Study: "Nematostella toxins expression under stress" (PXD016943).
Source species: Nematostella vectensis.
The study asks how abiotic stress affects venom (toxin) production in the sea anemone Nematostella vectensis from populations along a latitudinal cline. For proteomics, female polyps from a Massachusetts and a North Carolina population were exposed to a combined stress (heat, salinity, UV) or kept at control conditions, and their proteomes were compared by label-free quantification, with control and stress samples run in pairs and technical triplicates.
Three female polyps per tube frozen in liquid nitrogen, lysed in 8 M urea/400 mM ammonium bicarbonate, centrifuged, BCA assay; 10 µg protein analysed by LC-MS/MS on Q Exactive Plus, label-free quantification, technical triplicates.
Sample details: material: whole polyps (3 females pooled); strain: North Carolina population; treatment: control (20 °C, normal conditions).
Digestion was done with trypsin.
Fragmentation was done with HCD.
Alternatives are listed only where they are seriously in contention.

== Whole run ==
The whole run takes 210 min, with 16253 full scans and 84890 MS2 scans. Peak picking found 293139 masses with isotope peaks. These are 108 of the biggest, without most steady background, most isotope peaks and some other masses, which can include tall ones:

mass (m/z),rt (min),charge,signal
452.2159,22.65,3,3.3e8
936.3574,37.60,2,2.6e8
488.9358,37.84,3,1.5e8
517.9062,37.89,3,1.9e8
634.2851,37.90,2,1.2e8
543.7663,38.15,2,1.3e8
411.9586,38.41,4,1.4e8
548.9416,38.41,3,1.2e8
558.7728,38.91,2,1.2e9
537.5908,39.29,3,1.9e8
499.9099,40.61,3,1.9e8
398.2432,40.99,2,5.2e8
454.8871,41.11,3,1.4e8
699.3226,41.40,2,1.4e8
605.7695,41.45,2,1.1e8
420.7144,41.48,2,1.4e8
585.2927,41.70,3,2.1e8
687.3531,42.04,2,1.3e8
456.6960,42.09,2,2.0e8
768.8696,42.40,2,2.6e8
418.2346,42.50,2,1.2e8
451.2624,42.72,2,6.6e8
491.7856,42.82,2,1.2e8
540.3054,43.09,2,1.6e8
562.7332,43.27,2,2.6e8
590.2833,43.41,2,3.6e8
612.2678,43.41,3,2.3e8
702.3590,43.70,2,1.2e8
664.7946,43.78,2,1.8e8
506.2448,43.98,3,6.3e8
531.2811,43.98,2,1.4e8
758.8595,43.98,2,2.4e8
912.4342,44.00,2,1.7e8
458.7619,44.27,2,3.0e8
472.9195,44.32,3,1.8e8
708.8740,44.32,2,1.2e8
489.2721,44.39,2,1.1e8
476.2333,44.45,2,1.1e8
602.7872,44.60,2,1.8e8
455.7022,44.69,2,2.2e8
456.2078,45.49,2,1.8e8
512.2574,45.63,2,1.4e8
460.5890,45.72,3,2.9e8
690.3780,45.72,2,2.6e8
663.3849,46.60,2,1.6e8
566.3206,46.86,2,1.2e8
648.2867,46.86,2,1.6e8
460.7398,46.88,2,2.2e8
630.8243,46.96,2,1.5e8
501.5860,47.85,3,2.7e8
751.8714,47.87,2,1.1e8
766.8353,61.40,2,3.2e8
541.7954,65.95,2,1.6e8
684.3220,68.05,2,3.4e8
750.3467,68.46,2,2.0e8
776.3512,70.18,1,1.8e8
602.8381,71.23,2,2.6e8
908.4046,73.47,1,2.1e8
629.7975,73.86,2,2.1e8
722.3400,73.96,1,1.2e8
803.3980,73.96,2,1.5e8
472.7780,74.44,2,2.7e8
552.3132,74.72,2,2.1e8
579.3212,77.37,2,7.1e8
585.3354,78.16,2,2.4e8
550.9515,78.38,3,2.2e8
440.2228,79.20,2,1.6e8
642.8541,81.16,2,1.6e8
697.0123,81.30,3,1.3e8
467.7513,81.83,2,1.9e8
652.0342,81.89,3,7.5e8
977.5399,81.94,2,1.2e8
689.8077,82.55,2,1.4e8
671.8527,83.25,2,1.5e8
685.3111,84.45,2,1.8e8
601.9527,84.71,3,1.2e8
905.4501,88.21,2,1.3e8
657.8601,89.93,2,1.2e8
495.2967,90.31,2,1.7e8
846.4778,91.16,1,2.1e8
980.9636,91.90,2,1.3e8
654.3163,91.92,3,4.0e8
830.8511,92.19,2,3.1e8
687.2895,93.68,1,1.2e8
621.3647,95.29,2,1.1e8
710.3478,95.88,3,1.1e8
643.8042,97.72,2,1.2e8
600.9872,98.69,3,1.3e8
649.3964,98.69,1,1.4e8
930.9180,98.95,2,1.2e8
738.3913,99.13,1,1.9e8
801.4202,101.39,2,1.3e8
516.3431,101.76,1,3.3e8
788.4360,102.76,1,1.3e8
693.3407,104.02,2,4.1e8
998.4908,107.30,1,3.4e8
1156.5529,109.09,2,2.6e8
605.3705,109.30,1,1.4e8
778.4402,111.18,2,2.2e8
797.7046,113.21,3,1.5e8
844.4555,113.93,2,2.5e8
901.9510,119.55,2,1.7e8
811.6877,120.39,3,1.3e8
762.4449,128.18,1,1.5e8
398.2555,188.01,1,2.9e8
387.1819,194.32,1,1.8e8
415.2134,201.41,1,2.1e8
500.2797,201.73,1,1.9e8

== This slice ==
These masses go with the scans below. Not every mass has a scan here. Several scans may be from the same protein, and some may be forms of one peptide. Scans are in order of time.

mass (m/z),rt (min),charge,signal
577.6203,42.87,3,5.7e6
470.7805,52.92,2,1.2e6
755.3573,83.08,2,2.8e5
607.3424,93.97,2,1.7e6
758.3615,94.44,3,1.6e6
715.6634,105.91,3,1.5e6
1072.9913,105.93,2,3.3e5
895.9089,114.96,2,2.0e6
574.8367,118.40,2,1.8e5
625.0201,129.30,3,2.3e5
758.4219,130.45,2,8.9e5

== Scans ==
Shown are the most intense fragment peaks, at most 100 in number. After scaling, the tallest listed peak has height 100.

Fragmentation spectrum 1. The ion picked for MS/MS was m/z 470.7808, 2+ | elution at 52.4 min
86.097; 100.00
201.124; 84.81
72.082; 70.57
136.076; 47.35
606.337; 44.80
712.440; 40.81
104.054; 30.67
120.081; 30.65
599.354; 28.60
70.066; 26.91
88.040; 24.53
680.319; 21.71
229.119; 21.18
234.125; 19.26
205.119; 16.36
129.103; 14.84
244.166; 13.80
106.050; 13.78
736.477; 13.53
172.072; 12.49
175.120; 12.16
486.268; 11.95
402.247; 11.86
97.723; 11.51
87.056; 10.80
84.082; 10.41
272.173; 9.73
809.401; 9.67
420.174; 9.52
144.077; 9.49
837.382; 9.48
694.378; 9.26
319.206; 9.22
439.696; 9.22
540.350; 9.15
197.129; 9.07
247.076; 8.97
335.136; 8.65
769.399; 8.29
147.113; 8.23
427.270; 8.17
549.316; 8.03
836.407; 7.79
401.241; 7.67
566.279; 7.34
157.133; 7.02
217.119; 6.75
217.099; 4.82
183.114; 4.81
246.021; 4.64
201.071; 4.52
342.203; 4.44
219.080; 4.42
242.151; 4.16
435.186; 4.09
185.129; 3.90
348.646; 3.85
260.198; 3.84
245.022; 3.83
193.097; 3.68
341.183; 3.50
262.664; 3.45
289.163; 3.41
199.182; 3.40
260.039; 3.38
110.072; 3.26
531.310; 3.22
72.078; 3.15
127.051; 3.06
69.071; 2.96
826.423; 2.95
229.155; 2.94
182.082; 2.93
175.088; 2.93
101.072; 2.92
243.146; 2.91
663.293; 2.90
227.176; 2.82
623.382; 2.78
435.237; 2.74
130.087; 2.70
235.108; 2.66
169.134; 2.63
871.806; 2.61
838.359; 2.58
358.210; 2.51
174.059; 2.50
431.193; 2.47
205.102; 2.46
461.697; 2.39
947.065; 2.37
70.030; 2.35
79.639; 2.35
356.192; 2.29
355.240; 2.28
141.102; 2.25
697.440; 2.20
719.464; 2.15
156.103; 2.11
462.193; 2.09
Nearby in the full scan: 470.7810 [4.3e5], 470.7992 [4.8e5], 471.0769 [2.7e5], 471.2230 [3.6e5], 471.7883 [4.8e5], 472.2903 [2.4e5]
Matched peaks:
Imm-P: 70.07
Imm-K-NH3: 84.08
Imm-L/I: 86.10
Imm-N: 87.06
a1: 88.04
Imm-Q: 101.07
y1-H2O: 129.10
y1-NH3: 130.09
y1: 147.11
a2: 201.12
b2: 229.12
y2: 244.17
y3-NH3: 341.18
b3: 342.20
int(LQN): 356.19
y3: 358.21
y4: 486.27
y5: 599.35
y6: 712.44
Best hit: DIILQNPK - 99%
Source protein: Prosaposin (NEMVEDRAFT_v1g244035, A7SAT7)

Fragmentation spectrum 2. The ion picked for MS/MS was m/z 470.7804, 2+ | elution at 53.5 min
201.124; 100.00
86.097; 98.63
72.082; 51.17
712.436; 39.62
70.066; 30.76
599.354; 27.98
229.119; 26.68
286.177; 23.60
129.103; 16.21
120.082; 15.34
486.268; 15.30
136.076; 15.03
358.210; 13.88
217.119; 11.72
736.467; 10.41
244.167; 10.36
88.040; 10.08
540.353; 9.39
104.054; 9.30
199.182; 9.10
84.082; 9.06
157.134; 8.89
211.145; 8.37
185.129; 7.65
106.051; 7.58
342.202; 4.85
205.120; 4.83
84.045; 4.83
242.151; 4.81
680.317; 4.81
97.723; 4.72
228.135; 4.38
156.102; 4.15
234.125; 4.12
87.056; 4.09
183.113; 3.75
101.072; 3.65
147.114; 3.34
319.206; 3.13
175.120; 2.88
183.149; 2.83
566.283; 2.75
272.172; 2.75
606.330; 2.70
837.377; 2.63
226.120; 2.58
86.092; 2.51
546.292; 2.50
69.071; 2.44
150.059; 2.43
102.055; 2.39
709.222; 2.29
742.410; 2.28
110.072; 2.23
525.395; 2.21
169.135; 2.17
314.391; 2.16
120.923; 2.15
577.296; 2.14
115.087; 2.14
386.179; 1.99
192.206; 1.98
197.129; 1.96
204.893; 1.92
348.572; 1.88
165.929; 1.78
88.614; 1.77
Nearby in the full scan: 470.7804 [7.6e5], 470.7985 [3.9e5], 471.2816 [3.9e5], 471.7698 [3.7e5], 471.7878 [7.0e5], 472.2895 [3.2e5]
The same precursor as scan 1. Recurring here: that scan's b2, b3, y1, y2, y3, y4, y5 and y6.
Matched peaks:
Imm-P: 70.07
Imm-Q-NH3: 84.05
Imm-K-NH3: 84.08
Imm-L/I: 86.10
Imm-N: 87.06
a1: 88.04
Imm-Q: 101.07
y1-H2O: 129.10
y1: 147.11
a2: 201.12
b2: 229.12
int(LQ): 242.15
y2: 244.17
b3: 342.20
y3: 358.21
y4: 486.27
y5: 599.35
y6: 712.44
Best hit: DIILQNPK - 99%
Source protein: Prosaposin (NEMVEDRAFT_v1g244035, A7SAT7)

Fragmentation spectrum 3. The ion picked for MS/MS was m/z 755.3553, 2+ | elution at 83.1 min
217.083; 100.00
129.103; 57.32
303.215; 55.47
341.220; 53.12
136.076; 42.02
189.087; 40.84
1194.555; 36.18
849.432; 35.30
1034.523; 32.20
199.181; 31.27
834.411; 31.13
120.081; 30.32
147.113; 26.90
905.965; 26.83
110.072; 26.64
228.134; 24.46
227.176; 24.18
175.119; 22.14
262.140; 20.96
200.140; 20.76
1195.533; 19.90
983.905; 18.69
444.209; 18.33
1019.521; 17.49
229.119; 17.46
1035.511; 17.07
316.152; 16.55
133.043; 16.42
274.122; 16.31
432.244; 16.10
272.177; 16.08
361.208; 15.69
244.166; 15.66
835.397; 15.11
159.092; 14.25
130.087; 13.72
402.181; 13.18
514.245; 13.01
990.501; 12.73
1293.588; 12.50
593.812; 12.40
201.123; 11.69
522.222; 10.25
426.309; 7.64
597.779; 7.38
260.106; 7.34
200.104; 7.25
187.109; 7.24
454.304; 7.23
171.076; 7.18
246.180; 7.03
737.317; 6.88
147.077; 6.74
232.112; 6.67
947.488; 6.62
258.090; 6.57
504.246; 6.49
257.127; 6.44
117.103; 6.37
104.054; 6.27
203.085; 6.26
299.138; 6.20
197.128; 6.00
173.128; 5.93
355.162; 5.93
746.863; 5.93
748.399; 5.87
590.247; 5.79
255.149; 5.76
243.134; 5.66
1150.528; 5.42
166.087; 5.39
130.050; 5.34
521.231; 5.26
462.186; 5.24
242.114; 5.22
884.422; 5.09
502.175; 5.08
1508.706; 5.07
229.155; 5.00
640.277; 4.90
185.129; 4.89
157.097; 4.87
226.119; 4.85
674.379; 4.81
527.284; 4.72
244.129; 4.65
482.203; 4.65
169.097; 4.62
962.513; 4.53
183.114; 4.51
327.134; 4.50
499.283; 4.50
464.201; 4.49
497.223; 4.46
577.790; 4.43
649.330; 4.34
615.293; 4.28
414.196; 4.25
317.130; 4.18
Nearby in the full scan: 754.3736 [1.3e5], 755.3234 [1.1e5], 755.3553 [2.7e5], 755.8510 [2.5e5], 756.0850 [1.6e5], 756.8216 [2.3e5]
Matched peaks:
y1-H2O: 129.10
y1-NH3: 130.09
Imm-C(cam): 133.04
y1: 147.11
a2: 189.09
b2: 217.08
y2-H2O: 244.13
y2: 262.14
b3: 316.15
y3: 361.21
y4: 432.24
y10++: 597.78
y6: 674.38
y7: 834.41
y8: 947.49
y9: 1034.52
y10: 1194.56
Best hit: SEVC[Carbamidomethyl]SIC[Carbamidomethyl]ELAVDK - 99%
Source protein: Prosaposin (NEMVEDRAFT_v1g244035, A7SAT7)

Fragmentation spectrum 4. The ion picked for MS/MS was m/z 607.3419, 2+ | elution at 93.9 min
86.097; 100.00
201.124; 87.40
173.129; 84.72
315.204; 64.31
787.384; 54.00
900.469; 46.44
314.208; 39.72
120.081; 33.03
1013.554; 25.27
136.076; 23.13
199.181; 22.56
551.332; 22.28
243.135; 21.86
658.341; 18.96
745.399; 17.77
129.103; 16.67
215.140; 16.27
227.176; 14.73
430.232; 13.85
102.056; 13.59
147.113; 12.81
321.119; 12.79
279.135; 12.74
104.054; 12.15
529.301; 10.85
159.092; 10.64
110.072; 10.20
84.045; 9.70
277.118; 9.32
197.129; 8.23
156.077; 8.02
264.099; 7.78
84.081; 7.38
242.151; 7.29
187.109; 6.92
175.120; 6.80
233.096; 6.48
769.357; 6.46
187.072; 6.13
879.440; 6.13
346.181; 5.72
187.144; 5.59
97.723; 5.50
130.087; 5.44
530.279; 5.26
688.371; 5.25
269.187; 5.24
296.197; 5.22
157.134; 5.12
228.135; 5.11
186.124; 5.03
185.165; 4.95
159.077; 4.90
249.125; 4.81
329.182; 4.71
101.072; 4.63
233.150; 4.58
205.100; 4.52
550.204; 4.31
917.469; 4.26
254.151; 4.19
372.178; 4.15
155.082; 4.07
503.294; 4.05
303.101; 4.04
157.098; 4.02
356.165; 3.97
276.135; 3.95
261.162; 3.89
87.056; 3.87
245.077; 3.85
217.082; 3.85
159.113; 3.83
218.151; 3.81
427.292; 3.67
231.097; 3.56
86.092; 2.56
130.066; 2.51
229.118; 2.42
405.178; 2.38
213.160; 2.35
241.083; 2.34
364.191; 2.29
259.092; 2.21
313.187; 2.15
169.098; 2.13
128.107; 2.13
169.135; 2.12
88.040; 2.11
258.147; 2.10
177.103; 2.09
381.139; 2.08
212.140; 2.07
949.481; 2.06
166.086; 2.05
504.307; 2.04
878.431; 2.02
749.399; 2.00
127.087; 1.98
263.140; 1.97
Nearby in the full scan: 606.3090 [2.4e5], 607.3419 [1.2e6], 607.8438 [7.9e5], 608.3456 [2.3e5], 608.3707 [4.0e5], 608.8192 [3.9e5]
Matched peaks:
Imm-E-H2O: 84.05
Imm-K-NH3: 84.08
Imm-L/I: 86.10
Imm-D: 88.04
Imm-E: 102.06
y1-H2O: 129.10
y1-NH3: 130.09
y1: 147.11
int(PA): 169.10
a2: 173.13
int(LL-CO): 199.18
b2: 201.12
int(LE-CO): 215.14
y2: 218.15
int(LL): 227.18
int(EV): 229.12
int(EE-CO): 231.10
int(EE-H2O): 241.08
int(LE): 243.14
int(EE): 259.09
b3-H2O: 296.20
b3: 314.21
y3: 315.20
int(LEE): 372.18
b4: 427.29
y4: 430.23
y5: 529.30
y6: 658.34
y7: 787.38
y8: 900.47
y9: 1013.55
Best hit: SLLLEEVDPAK - 99%
Source protein: Prosaposin (NEMVEDRAFT_v1g244035, A7SAT7)

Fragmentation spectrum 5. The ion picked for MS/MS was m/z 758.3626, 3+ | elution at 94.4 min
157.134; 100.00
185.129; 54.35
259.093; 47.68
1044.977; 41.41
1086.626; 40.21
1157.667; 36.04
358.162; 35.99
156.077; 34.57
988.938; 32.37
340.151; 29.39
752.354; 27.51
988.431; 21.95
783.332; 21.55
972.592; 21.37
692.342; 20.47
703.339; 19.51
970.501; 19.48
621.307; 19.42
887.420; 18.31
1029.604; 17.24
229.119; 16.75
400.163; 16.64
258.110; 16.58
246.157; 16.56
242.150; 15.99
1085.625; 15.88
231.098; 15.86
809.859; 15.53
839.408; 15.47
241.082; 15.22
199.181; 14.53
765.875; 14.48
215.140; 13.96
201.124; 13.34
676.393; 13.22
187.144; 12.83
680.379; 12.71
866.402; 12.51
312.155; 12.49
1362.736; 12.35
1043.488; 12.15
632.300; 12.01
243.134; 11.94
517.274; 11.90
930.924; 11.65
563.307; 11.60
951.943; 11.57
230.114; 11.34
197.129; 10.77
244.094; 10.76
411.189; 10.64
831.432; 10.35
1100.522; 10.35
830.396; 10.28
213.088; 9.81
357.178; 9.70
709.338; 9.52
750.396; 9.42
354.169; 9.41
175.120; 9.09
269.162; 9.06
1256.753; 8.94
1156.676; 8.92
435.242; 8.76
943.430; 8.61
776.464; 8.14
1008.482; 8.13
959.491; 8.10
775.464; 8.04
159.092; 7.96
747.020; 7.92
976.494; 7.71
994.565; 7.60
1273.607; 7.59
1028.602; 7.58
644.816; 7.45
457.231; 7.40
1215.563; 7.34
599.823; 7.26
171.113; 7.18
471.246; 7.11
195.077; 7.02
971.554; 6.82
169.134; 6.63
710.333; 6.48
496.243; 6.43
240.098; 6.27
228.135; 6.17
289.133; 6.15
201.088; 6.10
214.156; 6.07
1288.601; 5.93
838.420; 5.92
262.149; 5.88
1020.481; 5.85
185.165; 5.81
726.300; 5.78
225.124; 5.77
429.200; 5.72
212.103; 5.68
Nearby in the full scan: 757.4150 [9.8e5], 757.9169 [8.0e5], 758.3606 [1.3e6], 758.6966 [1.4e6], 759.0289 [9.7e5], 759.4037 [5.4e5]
Matched peaks:
a2: 157.13
b2: 185.13
int(AGE-H2O): 240.10
int(AGE): 258.11
int(LDE-H2O): 340.15
int(LDE): 358.16
y3: 435.24
int(ILDE): 471.25
y5: 621.31
y6: 692.34
p-H2O+++: 752.35
y14++: 809.86
y7: 839.41
y15++: 866.40
y16++: 930.92
y17++: 988.43
y17++ 13C: 988.94
y9: 1043.49
y18++: 1044.98
y10: 1100.52
y11: 1215.56
Best hit: AILDEIC[Carbamidomethyl]DKDGGFFAGEC[Carbamidomethyl]KK - 99%
Source protein: Prosaposin (NEMVEDRAFT_v1g244035, A7SAT7)

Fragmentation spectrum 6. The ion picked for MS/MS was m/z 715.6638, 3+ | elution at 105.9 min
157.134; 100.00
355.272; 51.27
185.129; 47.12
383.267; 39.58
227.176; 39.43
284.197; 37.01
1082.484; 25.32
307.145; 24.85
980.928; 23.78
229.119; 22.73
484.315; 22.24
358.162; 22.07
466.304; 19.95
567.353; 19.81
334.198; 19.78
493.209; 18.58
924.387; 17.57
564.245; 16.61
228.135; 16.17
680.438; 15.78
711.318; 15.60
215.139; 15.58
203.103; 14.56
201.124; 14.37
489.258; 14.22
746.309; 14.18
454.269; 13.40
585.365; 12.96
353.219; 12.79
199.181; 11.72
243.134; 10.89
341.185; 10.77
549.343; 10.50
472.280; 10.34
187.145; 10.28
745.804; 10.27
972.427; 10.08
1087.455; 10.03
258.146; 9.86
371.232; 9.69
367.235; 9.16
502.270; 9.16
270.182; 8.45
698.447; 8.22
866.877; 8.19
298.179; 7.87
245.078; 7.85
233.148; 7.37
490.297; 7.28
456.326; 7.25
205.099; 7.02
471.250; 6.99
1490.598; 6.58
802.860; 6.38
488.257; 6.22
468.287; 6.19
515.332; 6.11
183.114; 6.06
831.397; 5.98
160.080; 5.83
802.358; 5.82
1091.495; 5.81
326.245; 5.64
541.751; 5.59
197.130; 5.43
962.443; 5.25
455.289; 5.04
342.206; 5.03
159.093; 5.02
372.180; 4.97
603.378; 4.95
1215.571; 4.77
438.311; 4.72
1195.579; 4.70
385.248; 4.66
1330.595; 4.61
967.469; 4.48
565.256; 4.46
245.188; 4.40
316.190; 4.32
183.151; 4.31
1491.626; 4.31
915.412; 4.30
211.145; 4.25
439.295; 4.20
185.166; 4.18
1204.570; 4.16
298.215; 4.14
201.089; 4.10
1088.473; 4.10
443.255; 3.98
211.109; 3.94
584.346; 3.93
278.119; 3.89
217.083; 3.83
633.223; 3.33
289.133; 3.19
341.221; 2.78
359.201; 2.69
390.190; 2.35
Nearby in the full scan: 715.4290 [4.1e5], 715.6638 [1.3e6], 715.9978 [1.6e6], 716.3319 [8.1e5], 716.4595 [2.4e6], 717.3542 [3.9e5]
Relative to scan 5, the neutral mass is about 128.10 Da lighter. Shared peaks include that scan's b2. Shifted by that mass: scan 5's y3 to 307.15 (y2 here), y5 to 493.21 (y4 here), y6 to 564.25 (y5 here), y7 to 711.32 (y6 here), y9 to 915.41 (y8 here).
Matched peaks:
a2: 157.13
b2: 185.13
y2-H2O: 289.13
b3: 298.22
y2: 307.15
int(ILD): 342.21
int(LDE): 358.16
int(ILDE): 471.25
y4: 493.21
y5: 564.25
y6: 711.32
y13++: 745.80
y13++ 13C: 746.31
y14++: 802.36
y14++ 13C: 802.86
y15++: 866.88
y8: 915.41
y16++: 924.39
y9: 972.43
y17++: 980.93
y10: 1087.46
y12: 1330.60
y13: 1490.60
Best hit: AILDEIC[Carbamidomethyl]DKDGGFFAGEC[Carbamidomethyl]K - 99%
Source protein: Prosaposin (NEMVEDRAFT_v1g244035, A7SAT7)

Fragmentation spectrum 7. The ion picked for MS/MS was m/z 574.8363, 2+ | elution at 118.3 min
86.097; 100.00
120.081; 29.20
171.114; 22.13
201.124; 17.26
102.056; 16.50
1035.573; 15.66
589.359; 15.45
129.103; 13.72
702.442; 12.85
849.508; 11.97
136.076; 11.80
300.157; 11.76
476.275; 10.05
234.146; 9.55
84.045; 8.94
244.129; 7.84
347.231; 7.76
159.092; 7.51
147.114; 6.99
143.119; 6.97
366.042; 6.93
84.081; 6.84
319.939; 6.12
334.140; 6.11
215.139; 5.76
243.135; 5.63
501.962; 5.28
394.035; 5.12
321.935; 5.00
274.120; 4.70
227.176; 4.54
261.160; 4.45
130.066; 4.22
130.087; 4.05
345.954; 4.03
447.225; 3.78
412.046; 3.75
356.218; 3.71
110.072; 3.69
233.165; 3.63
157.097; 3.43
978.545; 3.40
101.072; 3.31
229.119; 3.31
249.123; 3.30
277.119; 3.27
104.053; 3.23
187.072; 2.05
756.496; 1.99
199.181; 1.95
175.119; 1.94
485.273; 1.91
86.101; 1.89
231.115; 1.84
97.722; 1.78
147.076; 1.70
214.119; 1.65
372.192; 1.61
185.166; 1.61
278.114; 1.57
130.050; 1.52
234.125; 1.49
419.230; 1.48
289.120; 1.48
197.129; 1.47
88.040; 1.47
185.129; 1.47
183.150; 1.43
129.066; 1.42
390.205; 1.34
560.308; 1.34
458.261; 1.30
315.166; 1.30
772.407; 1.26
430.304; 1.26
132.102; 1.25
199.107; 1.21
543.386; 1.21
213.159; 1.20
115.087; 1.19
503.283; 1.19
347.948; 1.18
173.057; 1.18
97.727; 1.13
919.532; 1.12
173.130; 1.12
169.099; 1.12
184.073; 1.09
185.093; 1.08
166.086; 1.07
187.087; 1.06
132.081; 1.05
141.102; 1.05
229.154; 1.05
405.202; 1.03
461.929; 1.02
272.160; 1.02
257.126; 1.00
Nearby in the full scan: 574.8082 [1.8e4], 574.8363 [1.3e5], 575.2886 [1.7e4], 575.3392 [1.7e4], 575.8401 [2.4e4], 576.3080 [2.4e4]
Matched peaks:
Imm-E-H2O: 84.05
Imm-K-NH3: 84.08
Imm-L/I: 86.10
Imm-E: 102.06
Imm-F: 120.08
y1-H2O: 129.10
y1-NH3: 130.09
a2: 143.12
y1: 147.11
b2: 171.11
int(LS-CO): 173.13
int(GE): 187.07
int(LL-CO): 199.18
int(LS): 201.12
int(LE-CO): 215.14
int(LL): 227.18
int(FL-CO): 233.17
y2: 234.15
int(LE): 243.14
int(EF-CO): 249.12
int(FL): 261.16
a3: 272.16
int(EF): 277.12
b3: 300.16
int(GEF): 334.14
y3: 347.23
int(LLE): 356.22
int(EFL-H2O): 372.19
int(EFL): 390.21
a4: 419.23
b4: 447.23
y4-H2O: 458.26
y4: 476.28
b5: 560.31
y5: 589.36
y6: 702.44
y7: 849.51
y8: 978.55
y9: 1035.57
Best hit: LGEFLLELSK - 99%
Source protein: Vacuolar protein sorting-associated protein 16 homolog (NEMVEDRAFT_v1g228040, A7RHU4)

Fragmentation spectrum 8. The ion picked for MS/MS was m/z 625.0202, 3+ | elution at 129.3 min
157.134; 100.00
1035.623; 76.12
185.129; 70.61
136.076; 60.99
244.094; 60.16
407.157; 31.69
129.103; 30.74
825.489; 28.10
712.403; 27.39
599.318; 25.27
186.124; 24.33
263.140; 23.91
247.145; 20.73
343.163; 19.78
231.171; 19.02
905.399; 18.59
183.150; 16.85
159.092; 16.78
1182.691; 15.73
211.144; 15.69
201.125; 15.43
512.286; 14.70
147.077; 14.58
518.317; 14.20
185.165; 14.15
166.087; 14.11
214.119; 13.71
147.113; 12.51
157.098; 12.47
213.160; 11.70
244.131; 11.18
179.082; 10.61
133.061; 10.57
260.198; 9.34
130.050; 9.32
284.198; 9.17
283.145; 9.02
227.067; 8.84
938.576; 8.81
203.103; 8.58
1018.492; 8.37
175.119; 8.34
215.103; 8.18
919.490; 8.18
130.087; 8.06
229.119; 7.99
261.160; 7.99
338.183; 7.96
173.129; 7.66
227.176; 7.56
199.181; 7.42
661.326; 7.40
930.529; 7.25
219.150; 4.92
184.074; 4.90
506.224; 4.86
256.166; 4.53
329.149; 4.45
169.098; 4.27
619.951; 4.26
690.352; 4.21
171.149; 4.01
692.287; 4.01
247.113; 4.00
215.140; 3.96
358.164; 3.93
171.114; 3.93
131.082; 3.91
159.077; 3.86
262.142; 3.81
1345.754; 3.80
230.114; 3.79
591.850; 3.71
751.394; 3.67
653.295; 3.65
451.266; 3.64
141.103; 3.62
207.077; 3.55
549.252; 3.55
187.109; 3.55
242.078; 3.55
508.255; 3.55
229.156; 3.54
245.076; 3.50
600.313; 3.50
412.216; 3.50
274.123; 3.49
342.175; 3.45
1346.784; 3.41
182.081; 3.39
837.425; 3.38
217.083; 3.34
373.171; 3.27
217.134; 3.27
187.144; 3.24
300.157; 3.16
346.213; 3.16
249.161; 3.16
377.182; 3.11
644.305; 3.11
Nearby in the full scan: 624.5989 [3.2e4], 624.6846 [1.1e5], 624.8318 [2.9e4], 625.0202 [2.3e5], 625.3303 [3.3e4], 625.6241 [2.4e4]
Matched peaks:
y1-H2O: 129.10
y1-NH3: 130.09
Imm-Y: 136.08
y1: 147.11
a2: 157.13
int(IS-CO): 173.13
int(PI-CO): 183.15
b2: 185.13
int(LV-CO): 185.17
int(VD-CO): 187.11
int(II-CO): 199.18
int(IS): 201.13
int(PI): 211.14
int(LV): 213.16
int(VD): 215.10
int(II): 227.18
int(LD): 229.12
int(DQ): 244.09
y2-H2O: 244.13
y2: 262.14
b3: 284.20
y5++: 300.16
int(ISH): 338.18
int(VDQ): 343.16
int(DQY): 407.16
int(IISH): 451.27
int(VDQY): 506.22
y4: 512.29
y9++: 518.32
y10++: 591.85
y5: 599.32
b6: 690.35
y6: 712.40
y7: 825.49
b7: 837.43
y8: 938.58
y9: 1035.62
y10: 1182.69
y11: 1345.75
Best hit: ALVDQYFPIIISHLDK isolated at M+1 - 99%
Source protein: Prosaposin (NEMVEDRAFT_v1g244035, A7SAT7)

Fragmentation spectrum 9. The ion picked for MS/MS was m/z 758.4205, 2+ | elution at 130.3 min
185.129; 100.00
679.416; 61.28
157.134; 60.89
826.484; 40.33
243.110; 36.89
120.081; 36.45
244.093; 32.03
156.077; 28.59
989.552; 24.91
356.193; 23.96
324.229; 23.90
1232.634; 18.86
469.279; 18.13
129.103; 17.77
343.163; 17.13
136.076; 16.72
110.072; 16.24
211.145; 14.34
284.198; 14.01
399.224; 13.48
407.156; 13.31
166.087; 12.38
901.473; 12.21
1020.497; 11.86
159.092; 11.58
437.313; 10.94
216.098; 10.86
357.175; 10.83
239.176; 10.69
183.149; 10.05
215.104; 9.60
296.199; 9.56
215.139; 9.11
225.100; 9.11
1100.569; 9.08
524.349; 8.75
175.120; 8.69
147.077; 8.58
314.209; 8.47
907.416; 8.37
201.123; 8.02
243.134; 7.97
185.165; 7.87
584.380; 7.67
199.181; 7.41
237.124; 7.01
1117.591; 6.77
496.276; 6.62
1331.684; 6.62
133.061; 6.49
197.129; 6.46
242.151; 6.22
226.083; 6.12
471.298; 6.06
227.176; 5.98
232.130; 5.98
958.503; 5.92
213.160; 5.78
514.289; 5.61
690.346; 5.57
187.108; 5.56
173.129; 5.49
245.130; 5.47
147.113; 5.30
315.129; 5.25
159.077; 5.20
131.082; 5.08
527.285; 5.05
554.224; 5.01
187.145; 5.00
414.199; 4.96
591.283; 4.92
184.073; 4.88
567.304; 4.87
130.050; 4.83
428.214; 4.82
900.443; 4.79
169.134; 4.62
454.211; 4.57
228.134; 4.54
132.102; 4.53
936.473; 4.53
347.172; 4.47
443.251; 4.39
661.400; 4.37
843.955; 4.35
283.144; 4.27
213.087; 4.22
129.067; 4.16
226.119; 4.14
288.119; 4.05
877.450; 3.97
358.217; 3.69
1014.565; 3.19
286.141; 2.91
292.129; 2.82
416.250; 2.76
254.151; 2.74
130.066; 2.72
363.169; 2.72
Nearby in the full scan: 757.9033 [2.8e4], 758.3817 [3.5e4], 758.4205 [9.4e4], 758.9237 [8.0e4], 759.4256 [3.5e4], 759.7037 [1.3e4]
Matched peaks:
Imm-H: 110.07
Imm-F: 120.08
Imm-Y: 136.08
y1: 156.08
a2: 157.13
int(IS-CO): 173.13
int(PI-CO): 183.15
b2: 185.13
int(LV-CO): 185.17
int(VD-CO): 187.11
int(II-CO): 199.18
int(IS): 201.12
int(PI): 211.15
int(LV): 213.16
int(VD): 215.10
int(DQ-CO): 216.10
y2-H2O: 225.10
int(II): 227.18
y2: 243.11
int(DQ): 244.09
int(FP): 245.13
b3: 284.20
int(QY): 292.13
int(IIS-H2O): 296.20
int(IIS): 314.21
int(PII): 324.23
int(VDQ): 343.16
y3: 356.19
b4: 399.22
int(DQY): 407.16
int(PIII): 437.31
y4: 469.28
int(FPII): 471.30
int(PIIIS): 524.35
b5: 527.29
int(DQYF): 554.22
y6-H2O: 661.40
y6: 679.42
b6: 690.35
y7: 826.48
y8: 989.55
y9-NH3: 1100.57
y9: 1117.59
y10: 1232.63
y11: 1331.68
Best hit: ALVDQYFPIIISH - 99%
Source protein: Prosaposin (NEMVEDRAFT_v1g244035, A7SAT7)

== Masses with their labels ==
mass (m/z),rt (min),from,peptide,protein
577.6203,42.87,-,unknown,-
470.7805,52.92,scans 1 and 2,DIILQNPK,Prosaposin (A7SAT7)
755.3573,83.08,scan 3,SEVC[Carbamidomethyl]SIC[Carbamidomethyl]ELAVDK,Prosaposin (A7SAT7)
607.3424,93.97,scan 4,SLLLEEVDPAK,Prosaposin (A7SAT7)
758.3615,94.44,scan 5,AILDEIC[Carbamidomethyl]DKDGGFFAGEC[Carbamidomethyl]KK,Prosaposin (A7SAT7)
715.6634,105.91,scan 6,AILDEIC[Carbamidomethyl]DKDGGFFAGEC[Carbamidomethyl]K,Prosaposin (A7SAT7)
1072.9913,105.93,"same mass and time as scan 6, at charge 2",AILDEIC[Carbamidomethyl]DKDGGFFAGEC[Carbamidomethyl]K,Prosaposin (A7SAT7)
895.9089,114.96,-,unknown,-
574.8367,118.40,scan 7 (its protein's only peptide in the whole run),LGEFLLELSK,Vacuolar protein sorting-associated protein 16 homolog (A7RHU4) (rests on one peptide)
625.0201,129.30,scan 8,ALVDQYFPIIISHLDK isolated at M+1,Prosaposin (A7SAT7)
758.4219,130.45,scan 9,ALVDQYFPIIISH,Prosaposin (A7SAT7)

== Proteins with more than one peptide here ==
- Scans 1, 2, 3, 4, 5, 6, 8 and 9: 7 peptides of Prosaposin (NEMVEDRAFT_v1g244035, A7SAT7). These scans cover residues 85-104, 118-125, 194-206, 241-256 and 342-352 of its 376 residues.